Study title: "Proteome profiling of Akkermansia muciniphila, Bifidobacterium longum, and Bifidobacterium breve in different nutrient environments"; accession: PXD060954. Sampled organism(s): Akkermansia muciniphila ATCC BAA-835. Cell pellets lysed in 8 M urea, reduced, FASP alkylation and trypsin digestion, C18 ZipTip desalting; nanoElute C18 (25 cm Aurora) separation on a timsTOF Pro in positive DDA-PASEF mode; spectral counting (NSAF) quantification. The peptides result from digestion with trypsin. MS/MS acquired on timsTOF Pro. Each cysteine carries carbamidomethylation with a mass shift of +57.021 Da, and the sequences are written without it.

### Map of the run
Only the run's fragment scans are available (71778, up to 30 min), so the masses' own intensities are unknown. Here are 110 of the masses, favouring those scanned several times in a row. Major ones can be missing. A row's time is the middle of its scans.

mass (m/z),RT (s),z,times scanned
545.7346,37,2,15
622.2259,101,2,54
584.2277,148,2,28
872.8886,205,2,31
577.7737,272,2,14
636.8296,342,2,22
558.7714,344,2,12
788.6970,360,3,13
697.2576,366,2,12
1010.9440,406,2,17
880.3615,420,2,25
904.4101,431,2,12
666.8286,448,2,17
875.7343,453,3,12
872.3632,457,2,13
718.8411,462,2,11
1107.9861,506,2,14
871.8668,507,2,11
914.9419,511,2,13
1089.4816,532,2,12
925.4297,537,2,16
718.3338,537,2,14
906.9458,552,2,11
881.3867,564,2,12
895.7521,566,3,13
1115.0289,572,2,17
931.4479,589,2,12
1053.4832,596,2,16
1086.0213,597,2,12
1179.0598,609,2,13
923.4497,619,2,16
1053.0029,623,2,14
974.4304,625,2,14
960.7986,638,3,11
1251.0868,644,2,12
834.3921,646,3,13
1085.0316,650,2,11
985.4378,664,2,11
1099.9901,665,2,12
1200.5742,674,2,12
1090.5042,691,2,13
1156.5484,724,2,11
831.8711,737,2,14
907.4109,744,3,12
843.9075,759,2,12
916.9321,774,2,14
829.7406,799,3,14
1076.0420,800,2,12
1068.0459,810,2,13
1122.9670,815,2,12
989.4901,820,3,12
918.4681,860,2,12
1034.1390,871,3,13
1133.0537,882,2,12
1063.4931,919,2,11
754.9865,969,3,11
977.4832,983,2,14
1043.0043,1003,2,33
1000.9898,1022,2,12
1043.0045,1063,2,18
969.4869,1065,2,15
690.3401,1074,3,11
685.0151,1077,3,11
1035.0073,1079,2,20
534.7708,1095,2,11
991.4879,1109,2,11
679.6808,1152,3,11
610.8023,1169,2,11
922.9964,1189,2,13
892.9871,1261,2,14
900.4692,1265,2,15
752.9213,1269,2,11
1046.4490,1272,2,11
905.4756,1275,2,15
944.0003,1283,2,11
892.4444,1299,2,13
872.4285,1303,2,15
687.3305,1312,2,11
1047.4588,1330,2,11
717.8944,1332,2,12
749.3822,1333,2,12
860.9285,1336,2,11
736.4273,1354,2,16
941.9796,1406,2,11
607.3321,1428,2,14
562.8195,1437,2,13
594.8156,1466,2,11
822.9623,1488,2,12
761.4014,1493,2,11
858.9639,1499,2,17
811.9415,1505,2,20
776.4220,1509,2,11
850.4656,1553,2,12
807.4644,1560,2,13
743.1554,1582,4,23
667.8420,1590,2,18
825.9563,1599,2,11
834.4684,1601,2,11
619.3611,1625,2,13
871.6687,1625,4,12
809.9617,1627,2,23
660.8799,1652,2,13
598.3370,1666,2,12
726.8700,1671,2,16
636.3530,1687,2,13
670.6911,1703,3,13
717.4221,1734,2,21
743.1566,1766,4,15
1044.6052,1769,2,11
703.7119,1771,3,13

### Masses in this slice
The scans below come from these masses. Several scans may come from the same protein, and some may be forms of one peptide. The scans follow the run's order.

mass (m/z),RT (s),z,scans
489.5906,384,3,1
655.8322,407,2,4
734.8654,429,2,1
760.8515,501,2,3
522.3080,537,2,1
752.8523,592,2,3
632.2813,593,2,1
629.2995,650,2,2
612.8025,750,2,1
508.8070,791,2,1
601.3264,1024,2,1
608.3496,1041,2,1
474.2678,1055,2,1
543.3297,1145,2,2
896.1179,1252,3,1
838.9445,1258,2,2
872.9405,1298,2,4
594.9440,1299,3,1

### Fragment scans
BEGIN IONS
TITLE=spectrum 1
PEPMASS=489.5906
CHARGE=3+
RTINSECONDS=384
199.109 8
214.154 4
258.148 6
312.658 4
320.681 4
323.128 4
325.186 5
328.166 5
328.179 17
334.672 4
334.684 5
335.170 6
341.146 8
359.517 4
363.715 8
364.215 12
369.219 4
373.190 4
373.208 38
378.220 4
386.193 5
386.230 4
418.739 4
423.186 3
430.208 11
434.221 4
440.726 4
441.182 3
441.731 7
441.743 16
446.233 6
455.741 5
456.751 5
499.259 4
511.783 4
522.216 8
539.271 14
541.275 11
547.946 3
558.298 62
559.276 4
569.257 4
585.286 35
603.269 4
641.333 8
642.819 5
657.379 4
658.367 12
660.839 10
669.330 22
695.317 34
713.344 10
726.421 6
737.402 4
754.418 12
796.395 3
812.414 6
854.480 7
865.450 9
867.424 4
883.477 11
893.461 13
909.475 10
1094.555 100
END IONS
Interpreted peaks:
- 1094.555: b10
- 558.298: b5
- 373.208: y3
- 585.286: y5
- 328.179: b6++
- 441.743: b8++
- 539.271: b10-NH3++
- 754.418: b7
- 430.208: b4
- 541.275: b5-NH3
- 909.475: y8
- 713.344: y6
- 660.839: b12++
- 865.450: b8-NH3
- 341.146: internal-QPD
- 446.233: y8-H2O++
- 726.421: a7
- 812.414: y7
- 258.148: y2-H2O
- 325.186: internal-PVQ
- 737.402: b7-NH3
- 373.190: b3
Potential peptides:
1. RESGKPVQPDPEK [0.99]
Protein: Glycoside hydrolase family 57 (Amuc_1868, B2UN71)

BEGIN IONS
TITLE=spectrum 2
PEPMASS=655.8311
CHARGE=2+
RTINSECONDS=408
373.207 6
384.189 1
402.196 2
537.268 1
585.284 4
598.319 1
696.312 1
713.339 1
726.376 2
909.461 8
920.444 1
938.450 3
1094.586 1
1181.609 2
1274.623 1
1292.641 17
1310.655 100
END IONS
Relative to scan 1, the neutral mass is about 156.10 Da lighter. The peaks in common include that scan's y3, y5, y6 and y8. Shifted by that mass: that scan's b5 to 402.196 (b4 here), b7 to 598.319 (b6 here), b10 to 938.450 (b9 here).
Interpreted peaks:
- 1310.655: precursor
- 909.461: y8
- 373.207: y3
- 585.284: y5
- 938.450: b9
- 1181.609: y11
- 402.196: b4
- 726.376: b7
- 598.319: b6
- 920.444: b9-H2O
- 1094.586: y10
- 384.189: b4-H2O
- 696.312: y6-NH3
- 713.339: y6
Potential peptides:
1. ESGKPVQPDPEK [0.99]
Protein: Glycoside hydrolase family 57 (Amuc_1868, B2UN71)

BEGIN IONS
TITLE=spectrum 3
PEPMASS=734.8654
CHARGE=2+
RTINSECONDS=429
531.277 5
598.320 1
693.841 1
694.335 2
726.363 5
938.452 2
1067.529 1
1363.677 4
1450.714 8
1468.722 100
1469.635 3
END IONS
Relative to scan 2, this peptide measures about 158.07 Da heavier. Recurring here: scan 2's b6 and b9. Moved by the same mass: scan 2's y3 to 531.277 (y5 here), y8 to 1067.529 (y10 here).
Interpreted peaks:
- 1468.722: precursor
- 531.277: y5
- 1363.677: b13
- 938.452: b9
- 598.320: b6
- 1067.529: y10
Potential peptides:
1. ESGKPVQPDPEKAS [0.90]
Protein: Glycoside hydrolase family 57 (Amuc_1868, B2UN71)

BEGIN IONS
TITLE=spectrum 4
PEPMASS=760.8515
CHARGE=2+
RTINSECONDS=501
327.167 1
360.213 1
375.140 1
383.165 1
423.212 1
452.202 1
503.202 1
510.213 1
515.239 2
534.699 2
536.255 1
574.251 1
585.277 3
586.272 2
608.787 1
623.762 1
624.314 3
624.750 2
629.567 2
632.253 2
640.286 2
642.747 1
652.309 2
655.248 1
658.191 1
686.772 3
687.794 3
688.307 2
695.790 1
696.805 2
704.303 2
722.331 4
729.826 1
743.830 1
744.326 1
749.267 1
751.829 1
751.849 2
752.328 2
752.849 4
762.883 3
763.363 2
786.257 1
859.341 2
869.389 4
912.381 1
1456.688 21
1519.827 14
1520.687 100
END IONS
Interpreted peaks:
- 1520.687: precursor
- 869.389: y6
- 722.331: y5
- 585.277: y4
- 687.794: b11++
- 704.303: y11++
- 751.849: precursor-H2O++
- 640.286: y10++
- 652.309: b6
- 752.328: precursor-NH3++
- 515.239: b5
- 695.790: y11-NH3++
- 623.762: b10++
Potential peptides:
1. LQSADHFHYM[Oxidation]QK [0.90]
Protein: Glycoside hydrolase family 57 (Amuc_1868, B2UN71)

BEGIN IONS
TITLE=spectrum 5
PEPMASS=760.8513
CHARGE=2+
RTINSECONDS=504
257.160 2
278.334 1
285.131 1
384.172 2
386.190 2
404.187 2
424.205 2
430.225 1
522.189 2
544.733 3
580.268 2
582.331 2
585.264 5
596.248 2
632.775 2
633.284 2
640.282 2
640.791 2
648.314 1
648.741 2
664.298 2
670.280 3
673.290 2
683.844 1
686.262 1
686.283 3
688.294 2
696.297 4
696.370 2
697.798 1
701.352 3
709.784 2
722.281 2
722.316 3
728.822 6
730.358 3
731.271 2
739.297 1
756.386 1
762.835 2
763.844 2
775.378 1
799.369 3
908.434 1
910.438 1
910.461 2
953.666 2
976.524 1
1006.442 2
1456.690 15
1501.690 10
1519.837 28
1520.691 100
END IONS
Same precursor as scan 4 and at about the same time. Shared peaks include that scan's y4, y5 and y10++.
Interpreted peaks:
- 585.264: y4
- 799.369: b7
- 722.316: y5
- 257.160: y2-H2O
- 640.282: y10++
- 1006.442: y7
Potential peptides:
1. LQSADHFHYM[Oxidation]QK [0.90]
Protein: Glycoside hydrolase family 57 (Amuc_1868, B2UN71)

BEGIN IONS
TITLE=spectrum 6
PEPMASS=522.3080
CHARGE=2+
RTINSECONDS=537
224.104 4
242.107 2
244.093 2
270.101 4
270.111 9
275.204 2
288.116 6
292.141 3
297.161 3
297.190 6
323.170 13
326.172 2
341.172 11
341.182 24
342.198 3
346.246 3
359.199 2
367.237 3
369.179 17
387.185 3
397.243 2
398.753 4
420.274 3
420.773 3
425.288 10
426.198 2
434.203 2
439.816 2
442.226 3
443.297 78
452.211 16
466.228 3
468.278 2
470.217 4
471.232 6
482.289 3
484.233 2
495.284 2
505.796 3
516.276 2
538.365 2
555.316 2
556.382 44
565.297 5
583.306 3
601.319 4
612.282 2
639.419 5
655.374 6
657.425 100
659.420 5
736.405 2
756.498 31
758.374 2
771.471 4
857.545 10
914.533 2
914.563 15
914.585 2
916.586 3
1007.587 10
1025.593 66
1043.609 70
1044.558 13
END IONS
Interpreted peaks:
- 657.425: y6
- 443.297: y4
- 1043.609: precursor
- 556.382: y5
- 756.498: y7
- 369.179: b4-H2O
- 914.563: y9
- 857.545: y8
- 425.288: y4-H2O
- 270.111: b3-H2O
- 297.190: internal-PAK
- 288.116: b3
- 639.419: y6-H2O
- 470.217: b5-H2O
- 601.319: b6
- 420.773: y8-H2O++ isotope
- 420.274: y8-H2O++
- 583.306: b6-H2O
- 387.185: b4
- 346.246: y3
- 275.204: y2
Potential peptides:
1. EGTVTLPAKK [0.99]
Protein: Beta sliding clamp (Amuc_0816, B2UQB4)

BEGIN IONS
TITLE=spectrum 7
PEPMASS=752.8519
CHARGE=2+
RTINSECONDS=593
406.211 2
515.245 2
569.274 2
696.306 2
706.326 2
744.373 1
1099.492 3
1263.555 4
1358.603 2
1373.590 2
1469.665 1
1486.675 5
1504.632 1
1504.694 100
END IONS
Compared with scan 4, the neutral mass is about 16.00 Da lighter. Recurring here: scan 4's b5. Moved by the same mass, divided by the ion's charge: scan 4's y4 to 569.274, y5 to 706.326, y11++ to 696.306.
Interpreted peaks:
- 1504.694: precursor
- 1263.555: y10
- 1099.492: b9
- 406.211: y3
- 706.326: y5
- 1358.603: b11
- 1373.590: y11-H2O
- 569.274: y4
- 696.306: y11++
- 515.245: b5
Potential peptides:
1. LQSADHFHYMQK [0.99]
Protein: Glycoside hydrolase family 57 (Amuc_1868, B2UN71)

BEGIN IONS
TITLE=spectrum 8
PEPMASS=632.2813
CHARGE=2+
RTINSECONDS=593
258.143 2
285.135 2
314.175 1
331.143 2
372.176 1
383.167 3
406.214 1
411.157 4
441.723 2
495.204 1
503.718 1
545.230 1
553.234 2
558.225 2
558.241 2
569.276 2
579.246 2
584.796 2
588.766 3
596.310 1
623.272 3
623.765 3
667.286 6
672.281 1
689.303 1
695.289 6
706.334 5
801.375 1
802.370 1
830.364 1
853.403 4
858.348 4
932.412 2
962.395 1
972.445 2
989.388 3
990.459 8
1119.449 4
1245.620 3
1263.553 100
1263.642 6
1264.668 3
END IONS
Against scan 7, this peptide measures about 241.14 Da lighter. Recurring here: that scan's y3, y4 and y5. Moved by the same mass: scan 7's b9 to 858.348 (b7 here).
Interpreted peaks:
- 1263.553: precursor
- 990.459: y7
- 695.289: b6
- 706.334: y5
- 411.157: b4
- 853.403: y6
- 858.348: b7
- 383.167: a4
- 623.272: precursor-H2O++
- 989.388: b8
- 588.766: y9++
- 623.765: precursor-NH3++
- 558.225: b5
- 569.276: y4
- 258.143: y2-NH3
- 495.204: b8++
- 689.303: y5-NH3
- 406.214: y3
Potential peptides:
1. SADHFHYMQK [0.99]
Protein: Glycoside hydrolase family 57 (Amuc_1868, B2UN71)

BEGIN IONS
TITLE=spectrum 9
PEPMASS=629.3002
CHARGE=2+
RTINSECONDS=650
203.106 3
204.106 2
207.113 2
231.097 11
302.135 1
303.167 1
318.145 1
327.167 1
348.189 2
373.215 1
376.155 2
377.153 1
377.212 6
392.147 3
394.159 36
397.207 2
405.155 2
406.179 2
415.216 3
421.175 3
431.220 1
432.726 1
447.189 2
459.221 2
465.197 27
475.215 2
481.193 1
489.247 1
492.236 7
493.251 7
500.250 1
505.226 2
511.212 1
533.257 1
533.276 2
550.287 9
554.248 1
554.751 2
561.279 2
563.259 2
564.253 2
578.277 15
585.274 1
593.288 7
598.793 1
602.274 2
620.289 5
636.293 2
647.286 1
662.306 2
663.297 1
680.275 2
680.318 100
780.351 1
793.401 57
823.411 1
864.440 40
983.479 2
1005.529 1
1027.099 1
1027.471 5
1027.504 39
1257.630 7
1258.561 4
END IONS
Interpreted peaks:
- 680.318: y6
- 793.401: y7
- 864.440: y8
- 1027.504: y9
- 394.159: b3
- 465.197: b4
- 578.277: b5
- 231.097: b2
- 550.287: a5
- 492.236: y4
- 593.288: y5
- 377.212: y3
- 620.289: precursor-H2O++
- 447.189: b4-H2O
- 348.189: internal-YAI
- 397.207: y7++
- 475.215: y4-NH3
- 662.306: y6-H2O
- 663.297: y6-NH3
- 432.726: y8++
Potential peptides:
1. TEYAISTDTTR [0.99]
Protein: Beta sliding clamp (Amuc_0816, B2UQB4)

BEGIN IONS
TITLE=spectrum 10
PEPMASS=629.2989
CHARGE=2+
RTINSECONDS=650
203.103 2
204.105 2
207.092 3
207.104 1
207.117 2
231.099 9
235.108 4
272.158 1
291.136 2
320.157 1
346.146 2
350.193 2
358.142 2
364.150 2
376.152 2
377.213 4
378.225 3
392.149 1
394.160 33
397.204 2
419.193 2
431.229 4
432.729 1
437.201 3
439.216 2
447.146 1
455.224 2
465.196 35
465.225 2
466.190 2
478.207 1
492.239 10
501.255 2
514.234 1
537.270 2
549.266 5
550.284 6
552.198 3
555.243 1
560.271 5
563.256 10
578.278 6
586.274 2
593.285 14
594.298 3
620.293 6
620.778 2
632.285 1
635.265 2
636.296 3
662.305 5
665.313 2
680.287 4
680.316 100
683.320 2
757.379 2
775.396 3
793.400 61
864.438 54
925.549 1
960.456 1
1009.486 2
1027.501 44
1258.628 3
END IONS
The same precursor as scan 9 and at about the same time. The peaks in common include that scan's y3, y4, y5, y6, y7, y7++, y8 and y9.
Interpreted peaks:
- 680.316: y6
- 793.400: y7
- 864.438: y8
- 1027.501: y9
- 465.196: b4
- 394.160: b3
- 593.285: y5
- 492.239: y4
- 231.099: b2
- 550.284: a5
- 578.278: b5
- 620.293: precursor-H2O++
- 662.305: y6-H2O
- 560.271: b5-H2O
- 235.108: internal-YA
- 377.213: y3
- 437.201: a4
- 775.396: y7-H2O
- 397.204: y7++
- 376.152: b3-H2O
- 203.103: a2
- 364.150: internal-EYA
- 1009.486: y9-H2O
- 665.313: b6
- 272.158: internal-AIS
Potential peptides:
1. TEYAISTDTTR [0.99]
Protein: Beta sliding clamp (Amuc_0816, B2UQB4)

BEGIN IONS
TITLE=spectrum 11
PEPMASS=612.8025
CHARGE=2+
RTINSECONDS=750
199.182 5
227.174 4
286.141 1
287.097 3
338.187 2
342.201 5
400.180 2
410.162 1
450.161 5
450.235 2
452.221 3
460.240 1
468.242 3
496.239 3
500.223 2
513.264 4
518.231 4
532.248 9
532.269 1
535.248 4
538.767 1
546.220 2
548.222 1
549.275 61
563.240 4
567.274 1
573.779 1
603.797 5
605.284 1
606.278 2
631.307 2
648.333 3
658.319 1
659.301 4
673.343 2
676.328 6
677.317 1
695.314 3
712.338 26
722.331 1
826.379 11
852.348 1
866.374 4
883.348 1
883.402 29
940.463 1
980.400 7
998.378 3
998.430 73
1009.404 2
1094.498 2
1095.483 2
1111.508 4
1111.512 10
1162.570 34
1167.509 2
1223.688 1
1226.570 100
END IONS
Interpreted peaks:
- 998.430: y8
- 549.275: y4
- 883.402: y7
- 712.338: y5
- 826.379: y6
- 1111.512: y9
- 532.248: y4-NH3
- 676.328: b6
- 450.161: internal-DGNY
- 603.797: precursor-H2O++
- 199.182: a2
- 342.201: b3
- 866.374: y7-NH3
- 513.264: b5
- 227.174: b2
- 659.301: b6-NH3
- 648.333: a6
- 452.221: y3
- 496.239: b5-NH3
- 287.097: internal-DGN
- 695.314: y5-NH3
- 400.180: internal-IDGN
- 658.319: b6-H2O
Potential peptides:
1. LIDGNYPNYR [0.99]
Protein: Beta sliding clamp (Amuc_0816, B2UQB4)

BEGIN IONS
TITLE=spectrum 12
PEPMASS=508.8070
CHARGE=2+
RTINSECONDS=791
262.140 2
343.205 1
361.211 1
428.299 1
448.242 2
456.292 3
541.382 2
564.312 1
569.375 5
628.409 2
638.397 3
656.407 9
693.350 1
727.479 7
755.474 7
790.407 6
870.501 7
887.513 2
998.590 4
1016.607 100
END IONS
Interpreted peaks:
- 1016.607: precursor
- 656.407: b6
- 870.501: b8
- 727.479: a7
- 755.474: b7
- 569.375: b5
- 638.397: b6-H2O
- 456.292: b4
- 262.140: y2
- 541.382: a5
- 628.409: a6
- 448.242: y4
- 361.211: y3
- 343.205: b3
- 428.299: a4
Potential peptides:
1. RVSLLSVDK [0.99]
Protein: Beta sliding clamp (Amuc_0816, B2UQB4)

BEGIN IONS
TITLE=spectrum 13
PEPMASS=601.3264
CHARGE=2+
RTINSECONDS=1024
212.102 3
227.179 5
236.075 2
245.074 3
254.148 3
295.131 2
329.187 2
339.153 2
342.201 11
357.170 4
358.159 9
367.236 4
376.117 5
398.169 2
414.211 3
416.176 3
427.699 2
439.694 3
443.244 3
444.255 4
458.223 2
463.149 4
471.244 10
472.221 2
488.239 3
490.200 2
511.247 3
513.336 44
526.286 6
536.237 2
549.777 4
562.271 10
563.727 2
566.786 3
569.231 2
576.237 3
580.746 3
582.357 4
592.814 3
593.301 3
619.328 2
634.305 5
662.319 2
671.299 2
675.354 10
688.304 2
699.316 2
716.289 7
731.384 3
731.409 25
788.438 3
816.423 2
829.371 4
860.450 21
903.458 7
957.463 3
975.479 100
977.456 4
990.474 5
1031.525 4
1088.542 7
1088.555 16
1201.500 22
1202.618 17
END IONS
Interpreted peaks:
- 975.479: y9
- 513.336: y5
- 731.409: y7
- 860.450: y8
- 1088.555: y10
- 342.201: b3
- 471.244: b4
- 358.159: internal-IDE
- 376.117: internal-DEM
- 582.357: y6-H2O
- 463.149: internal-DEMS
- 957.463: y9-H2O
- 245.074: internal-DE
- 254.148: internal-PGV
- 592.814: precursor-NH3++
- 488.239: y9++
- 671.299: b6-H2O
Potential peptides:
1. LIDEMSPGVLK [0.99]
Protein: Beta sliding clamp (Amuc_0816, B2UQB4)

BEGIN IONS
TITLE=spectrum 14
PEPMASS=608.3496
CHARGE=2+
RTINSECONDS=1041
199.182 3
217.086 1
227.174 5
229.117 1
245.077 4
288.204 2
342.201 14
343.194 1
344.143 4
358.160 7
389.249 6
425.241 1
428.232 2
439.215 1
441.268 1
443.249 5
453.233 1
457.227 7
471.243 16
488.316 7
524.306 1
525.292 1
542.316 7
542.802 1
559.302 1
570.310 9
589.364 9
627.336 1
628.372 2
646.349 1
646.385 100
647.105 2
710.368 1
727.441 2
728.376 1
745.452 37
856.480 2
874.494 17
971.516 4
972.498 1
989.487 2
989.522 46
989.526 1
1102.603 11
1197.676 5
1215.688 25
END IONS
Interpreted peaks:
- 646.385: y6
- 745.452: y7
- 1215.688: precursor
- 874.494: y8
- 471.243: b4
- 342.201: b3
- 1102.603: y10
- 589.364: y5
- 570.310: b5
- 542.316: a5
- 358.160: internal-LDE
- 457.227: internal-LDEV
- 488.316: y4
- 389.249: y3
- 227.174: b2
- 443.249: a4
- 344.143: internal-DEV
- 971.516: y9-H2O
- 245.077: internal-DE
- 199.182: a2
- 628.372: y6-H2O
- 856.480: y8-H2O
- 288.204: y2
- 727.441: y7-H2O
- 453.233: b4-H2O
- 972.498: y9-NH3
- 229.117: internal-LD
- 989.526: y9
- 728.376: b7
- 542.802: y10-H2O++
- 710.368: b7-H2O
- 627.336: b6
Potential peptides:
1. LLDEVGTVTIR [0.99]
Protein: Beta sliding clamp (Amuc_0816, B2UQB4)

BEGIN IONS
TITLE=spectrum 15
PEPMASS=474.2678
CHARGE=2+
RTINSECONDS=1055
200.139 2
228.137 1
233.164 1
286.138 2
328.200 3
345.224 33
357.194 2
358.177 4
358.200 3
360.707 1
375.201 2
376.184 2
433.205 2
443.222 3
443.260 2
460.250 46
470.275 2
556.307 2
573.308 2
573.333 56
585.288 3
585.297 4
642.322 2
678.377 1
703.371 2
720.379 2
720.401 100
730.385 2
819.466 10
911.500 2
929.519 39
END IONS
Interpreted peaks:
- 720.401: y6
- 573.333: y5
- 460.250: y4
- 345.224: y3
- 819.466: y7
- 358.177: b3-NH3
- 585.297: b5-H2O
- 328.200: y3-NH3
- 443.222: y4-NH3
- 703.371: y6-NH3
- 376.184: internal-FLD
- 357.194: b3-H2O
- 556.307: y5-NH3
- 375.201: b3
- 642.322: b6-H2O
- 200.139: a2
- 286.138: internal-LDG
- 433.205: internal-FLDG
- 470.275: b4-H2O
- 360.707: y6++
- 228.137: b2
Potential peptides:
1. QVFLDGLR [0.99]
Protein: Beta sliding clamp (Amuc_0816, B2UQB4)

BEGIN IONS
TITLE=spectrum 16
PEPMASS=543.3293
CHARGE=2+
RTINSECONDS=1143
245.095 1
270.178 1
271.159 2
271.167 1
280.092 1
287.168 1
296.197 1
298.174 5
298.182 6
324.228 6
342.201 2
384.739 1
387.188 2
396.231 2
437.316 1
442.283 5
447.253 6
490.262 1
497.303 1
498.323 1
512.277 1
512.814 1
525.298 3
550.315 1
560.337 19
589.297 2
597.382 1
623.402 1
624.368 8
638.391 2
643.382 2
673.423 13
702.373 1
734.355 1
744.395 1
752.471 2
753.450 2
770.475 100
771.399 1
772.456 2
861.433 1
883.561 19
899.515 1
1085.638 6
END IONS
Interpreted peaks:
- 770.475: y7
- 560.337: y5
- 883.561: y8
- 673.423: y6
- 624.368: internal-PILSNV
- 447.253: y4
- 324.228: internal-LPI
- 442.283: y8++
- 298.174: b3-H2O
- 525.298: internal-PILSN
- 752.471: y7-H2O
- 753.450: y7-NH3
Potential peptides:
1. TTLPILSNVK [0.99]
Protein: Beta sliding clamp (Amuc_0816, B2UQB4)

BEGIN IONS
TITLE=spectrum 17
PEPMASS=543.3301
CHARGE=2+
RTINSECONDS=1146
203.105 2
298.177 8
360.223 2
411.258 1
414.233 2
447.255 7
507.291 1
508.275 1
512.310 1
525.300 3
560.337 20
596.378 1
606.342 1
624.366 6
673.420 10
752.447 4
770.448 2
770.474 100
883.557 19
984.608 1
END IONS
Same precursor as scan 16 and at about the same time. Recurring here: that scan's y4, y5, y6, y7 and y8.
Interpreted peaks:
- 770.474: y7
- 560.337: y5
- 883.557: y8
- 673.420: y6
- 298.177: b3-H2O
- 447.255: y4
- 624.366: internal-PILSNV
- 525.300: internal-PILSN
- 360.223: y3
- 203.105: b2
- 414.233: internal-LSNV
- 984.608: y9
- 411.258: internal-PILS
Potential peptides:
1. TTLPILSNVK [0.99]
Protein: Beta sliding clamp (Amuc_0816, B2UQB4)

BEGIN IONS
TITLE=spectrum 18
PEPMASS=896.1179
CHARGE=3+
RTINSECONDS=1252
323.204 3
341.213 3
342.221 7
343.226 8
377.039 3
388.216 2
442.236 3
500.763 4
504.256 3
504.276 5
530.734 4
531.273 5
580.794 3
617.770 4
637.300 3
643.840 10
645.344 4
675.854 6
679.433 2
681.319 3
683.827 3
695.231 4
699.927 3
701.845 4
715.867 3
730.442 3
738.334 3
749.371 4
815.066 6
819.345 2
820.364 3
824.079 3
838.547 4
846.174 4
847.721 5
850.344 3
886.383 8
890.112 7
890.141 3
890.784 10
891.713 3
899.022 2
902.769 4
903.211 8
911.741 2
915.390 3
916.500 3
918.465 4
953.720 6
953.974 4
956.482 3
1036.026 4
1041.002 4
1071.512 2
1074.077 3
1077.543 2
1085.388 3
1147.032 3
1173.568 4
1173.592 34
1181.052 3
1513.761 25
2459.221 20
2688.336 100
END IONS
Interpreted peaks:
- 1173.592: y10
- 1513.761: b13
- 2459.221: y21
- 643.840: y11++
- 890.112: precursor-H2O+++
- 504.276: y4
- 1173.568: y20++
- 341.213: b3
- 916.500: y8
- 323.204: b3-H2O
- 730.442: y6
- 1071.512: b9
Potential peptides:
1. QVIPTDCKESIELPCGELLETVR [0.90]
Protein: Beta sliding clamp (Amuc_0816, B2UQB4)

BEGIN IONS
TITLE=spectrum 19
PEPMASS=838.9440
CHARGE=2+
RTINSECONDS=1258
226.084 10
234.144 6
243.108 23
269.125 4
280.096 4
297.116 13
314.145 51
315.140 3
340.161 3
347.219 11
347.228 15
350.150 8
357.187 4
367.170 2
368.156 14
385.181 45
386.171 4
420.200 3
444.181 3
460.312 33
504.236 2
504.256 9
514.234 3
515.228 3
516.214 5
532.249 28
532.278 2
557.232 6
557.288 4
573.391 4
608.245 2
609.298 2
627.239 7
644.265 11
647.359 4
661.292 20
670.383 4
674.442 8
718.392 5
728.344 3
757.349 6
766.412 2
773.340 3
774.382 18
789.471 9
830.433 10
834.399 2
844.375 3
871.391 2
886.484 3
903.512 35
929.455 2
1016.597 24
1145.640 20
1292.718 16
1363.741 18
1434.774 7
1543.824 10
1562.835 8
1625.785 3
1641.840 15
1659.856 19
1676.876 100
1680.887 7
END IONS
Interpreted peaks:
- 1676.876: precursor
- 314.145: b3
- 385.181: b4
- 903.512: y8
- 460.312: y4
- 532.249: b5
- 1016.597: y9
- 243.108: b2
- 1145.640: y10
- 661.292: b6
- 774.382: b7
- 1363.741: y12
- 1292.718: y11
- 347.228: y3
- 368.156: b4-NH3
- 297.116: b3-NH3
- 644.265: b6-NH3
- 830.433: precursor-NH3++
- 226.084: b2-NH3
- 504.256: a5
- 789.471: y7
- 674.442: y6
- 1562.835: y14
- 1434.774: y13
- 234.144: y2
- 757.349: b7-NH3
- 357.187: a4
- 573.391: y5
- 515.228: b5-NH3
- 514.234: b5-H2O
- 886.484: y8-NH3
- 367.170: b4-H2O
- 871.391: b8-NH3
Potential peptides:
1. NQAAFEINDTLLISK [0.99]
Protein: Beta sliding clamp (Amuc_0816, B2UQB4)

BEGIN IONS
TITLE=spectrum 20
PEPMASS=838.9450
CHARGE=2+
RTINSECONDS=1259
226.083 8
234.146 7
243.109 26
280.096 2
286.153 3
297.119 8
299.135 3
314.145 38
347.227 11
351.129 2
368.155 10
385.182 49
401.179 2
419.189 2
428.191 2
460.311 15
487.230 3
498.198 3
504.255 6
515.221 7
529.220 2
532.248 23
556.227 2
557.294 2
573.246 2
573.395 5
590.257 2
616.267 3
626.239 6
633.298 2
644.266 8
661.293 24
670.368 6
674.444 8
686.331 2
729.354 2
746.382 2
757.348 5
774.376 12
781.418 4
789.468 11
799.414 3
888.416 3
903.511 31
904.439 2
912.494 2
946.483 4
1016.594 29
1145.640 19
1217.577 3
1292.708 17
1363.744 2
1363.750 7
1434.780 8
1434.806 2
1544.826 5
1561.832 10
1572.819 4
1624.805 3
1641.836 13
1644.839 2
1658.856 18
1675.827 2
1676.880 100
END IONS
The same precursor as scan 19 and at about the same time. Recurring here: that scan's y6, y7, y8, y9, y10, y11, y12 and y13.
Interpreted peaks:
- 1676.880: precursor
- 385.182: b4
- 314.145: b3
- 903.511: y8
- 1016.594: y9
- 243.109: b2
- 661.293: b6
- 532.248: b5
- 1145.640: y10
- 1292.708: y11
- 460.311: y4
- 774.376: b7
- 347.227: y3
- 789.468: y7
- 368.155: b4-NH3
- 226.083: b2-NH3
- 297.119: b3-NH3
- 674.444: y6
- 644.266: b6-NH3
- 1434.780: y13
- 515.221: b5-NH3
- 234.146: y2
- 504.255: a5
- 1544.826: y14-H2O
- 573.395: y5
- 757.348: b7-NH3
- 888.416: b8
- 1217.577: b11
- 286.153: a3
- 419.189: internal-AAFE
- 633.298: a6
- 1363.744: y12
- 746.382: a7
Potential peptides:
1. NQAAFEINDTLLISK [0.99]
Protein: Beta sliding clamp (Amuc_0816, B2UQB4)

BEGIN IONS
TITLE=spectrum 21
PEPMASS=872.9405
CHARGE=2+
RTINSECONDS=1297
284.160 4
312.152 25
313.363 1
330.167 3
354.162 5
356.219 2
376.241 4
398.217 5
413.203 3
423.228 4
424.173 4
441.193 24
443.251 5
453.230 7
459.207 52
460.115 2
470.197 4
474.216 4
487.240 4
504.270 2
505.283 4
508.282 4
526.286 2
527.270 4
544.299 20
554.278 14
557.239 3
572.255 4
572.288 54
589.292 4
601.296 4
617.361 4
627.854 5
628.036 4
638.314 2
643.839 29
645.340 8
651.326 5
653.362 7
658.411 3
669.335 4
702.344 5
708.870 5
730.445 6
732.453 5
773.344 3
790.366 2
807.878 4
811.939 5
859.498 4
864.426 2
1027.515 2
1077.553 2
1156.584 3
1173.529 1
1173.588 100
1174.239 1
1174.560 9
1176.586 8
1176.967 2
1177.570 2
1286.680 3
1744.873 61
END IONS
Relative to scan 18, this peptide measures about 941.47 Da lighter. The peaks in common include scan 18's y4, y6, y10 and y11++. Shifted by that mass: that scan's b13 to 572.288 (b5 here).
Interpreted peaks:
- 1173.588: y10
- 1744.873: precursor
- 572.288: b5
- 459.207: b4
- 643.839: y11++
- 312.152: b3-H2O
- 441.193: b4-H2O
- 544.299: a5
- 554.278: b5-H2O
- 730.445: y6
- 651.326: b6-H2O
- 443.251: internal-SIEL
- 669.335: b6
- 617.361: y5
- 859.498: y7
- 557.239: internal-PCGEL
- 1156.584: y10-NH3
- 1286.680: y11
- 330.167: b3
- 356.219: internal-IEL
- 864.426: precursor-NH3++
- 504.270: y4
Potential peptides:
1. ESIELPCGELLETVR [0.99]
Protein: Beta sliding clamp (Amuc_0816, B2UQB4)

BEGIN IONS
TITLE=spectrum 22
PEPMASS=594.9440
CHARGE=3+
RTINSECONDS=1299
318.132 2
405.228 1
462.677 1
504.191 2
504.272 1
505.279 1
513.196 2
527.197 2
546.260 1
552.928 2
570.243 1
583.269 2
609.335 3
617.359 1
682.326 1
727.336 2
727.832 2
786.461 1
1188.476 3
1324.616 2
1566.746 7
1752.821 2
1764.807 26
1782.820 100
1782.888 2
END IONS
Interpreted peaks:
- 1782.820: precursor
- 1566.746: y13
- 727.832: y12++ isotope
- 727.336: y12++
- 504.272: y4
- 617.359: y5
Potential peptides:
1. ESIELPCGELLETVR with a calcium ion in place of two protons (+37.947 Da) (unlocalised) [0.40]
Protein: Beta sliding clamp (Amuc_0816, B2UQB4), if the peptide is right

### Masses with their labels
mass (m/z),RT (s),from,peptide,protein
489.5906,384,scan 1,RESGKPVQPDPEK,Glycoside hydrolase family 57 (B2UN71)
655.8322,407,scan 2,ESGKPVQPDPEK,Glycoside hydrolase family 57 (B2UN71)
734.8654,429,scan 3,ESGKPVQPDPEKAS,Glycoside hydrolase family 57 (B2UN71)
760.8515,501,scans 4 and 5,LQSADHFHYM[Oxidation]QK,Glycoside hydrolase family 57 (B2UN71)
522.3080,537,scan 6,EGTVTLPAKK,Beta sliding clamp (B2UQB4)
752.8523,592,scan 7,LQSADHFHYMQK,Glycoside hydrolase family 57 (B2UN71)
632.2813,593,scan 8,SADHFHYMQK,Glycoside hydrolase family 57 (B2UN71)
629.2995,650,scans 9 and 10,TEYAISTDTTR,Beta sliding clamp (B2UQB4)
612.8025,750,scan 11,LIDGNYPNYR,Beta sliding clamp (B2UQB4)
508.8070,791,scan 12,RVSLLSVDK,Beta sliding clamp (B2UQB4)
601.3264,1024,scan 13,LIDEMSPGVLK,Beta sliding clamp (B2UQB4)
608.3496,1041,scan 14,LLDEVGTVTIR,Beta sliding clamp (B2UQB4)
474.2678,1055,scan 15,QVFLDGLR,Beta sliding clamp (B2UQB4)
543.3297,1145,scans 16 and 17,TTLPILSNVK,Beta sliding clamp (B2UQB4)
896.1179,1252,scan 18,QVIPTDCKESIELPCGELLETVR,Beta sliding clamp (B2UQB4)
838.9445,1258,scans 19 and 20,NQAAFEINDTLLISK,Beta sliding clamp (B2UQB4)
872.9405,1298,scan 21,ESIELPCGELLETVR,Beta sliding clamp (B2UQB4)
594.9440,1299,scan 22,"ESIELPCGELLETVR and a calcium ion in place of two protons (+37.947 Da), position not fixed by the fragments (only a guess)","Beta sliding clamp (B2UQB4), if the peptide is right"

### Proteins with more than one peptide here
- Scans 1, 2, 3, 4, 5, 7 and 8: 5 peptides of Glycoside hydrolase family 57 (Amuc_1868, B2UN71). These scans cover residues 340-351 and 381-395 of its 395 residues.
- Scans 6, 9, 10, 11, 12, 13, 14, 15, 16, 17, 18, 19, 20 and 21: 11 peptides of Beta sliding clamp (Amuc_0816, B2UQB4). These scans cover residues 8-15, 25-34, 64-73, 141-151, 206-216, 220-276 and 340-350 of its 366 residues. Scan 22 may belong here too.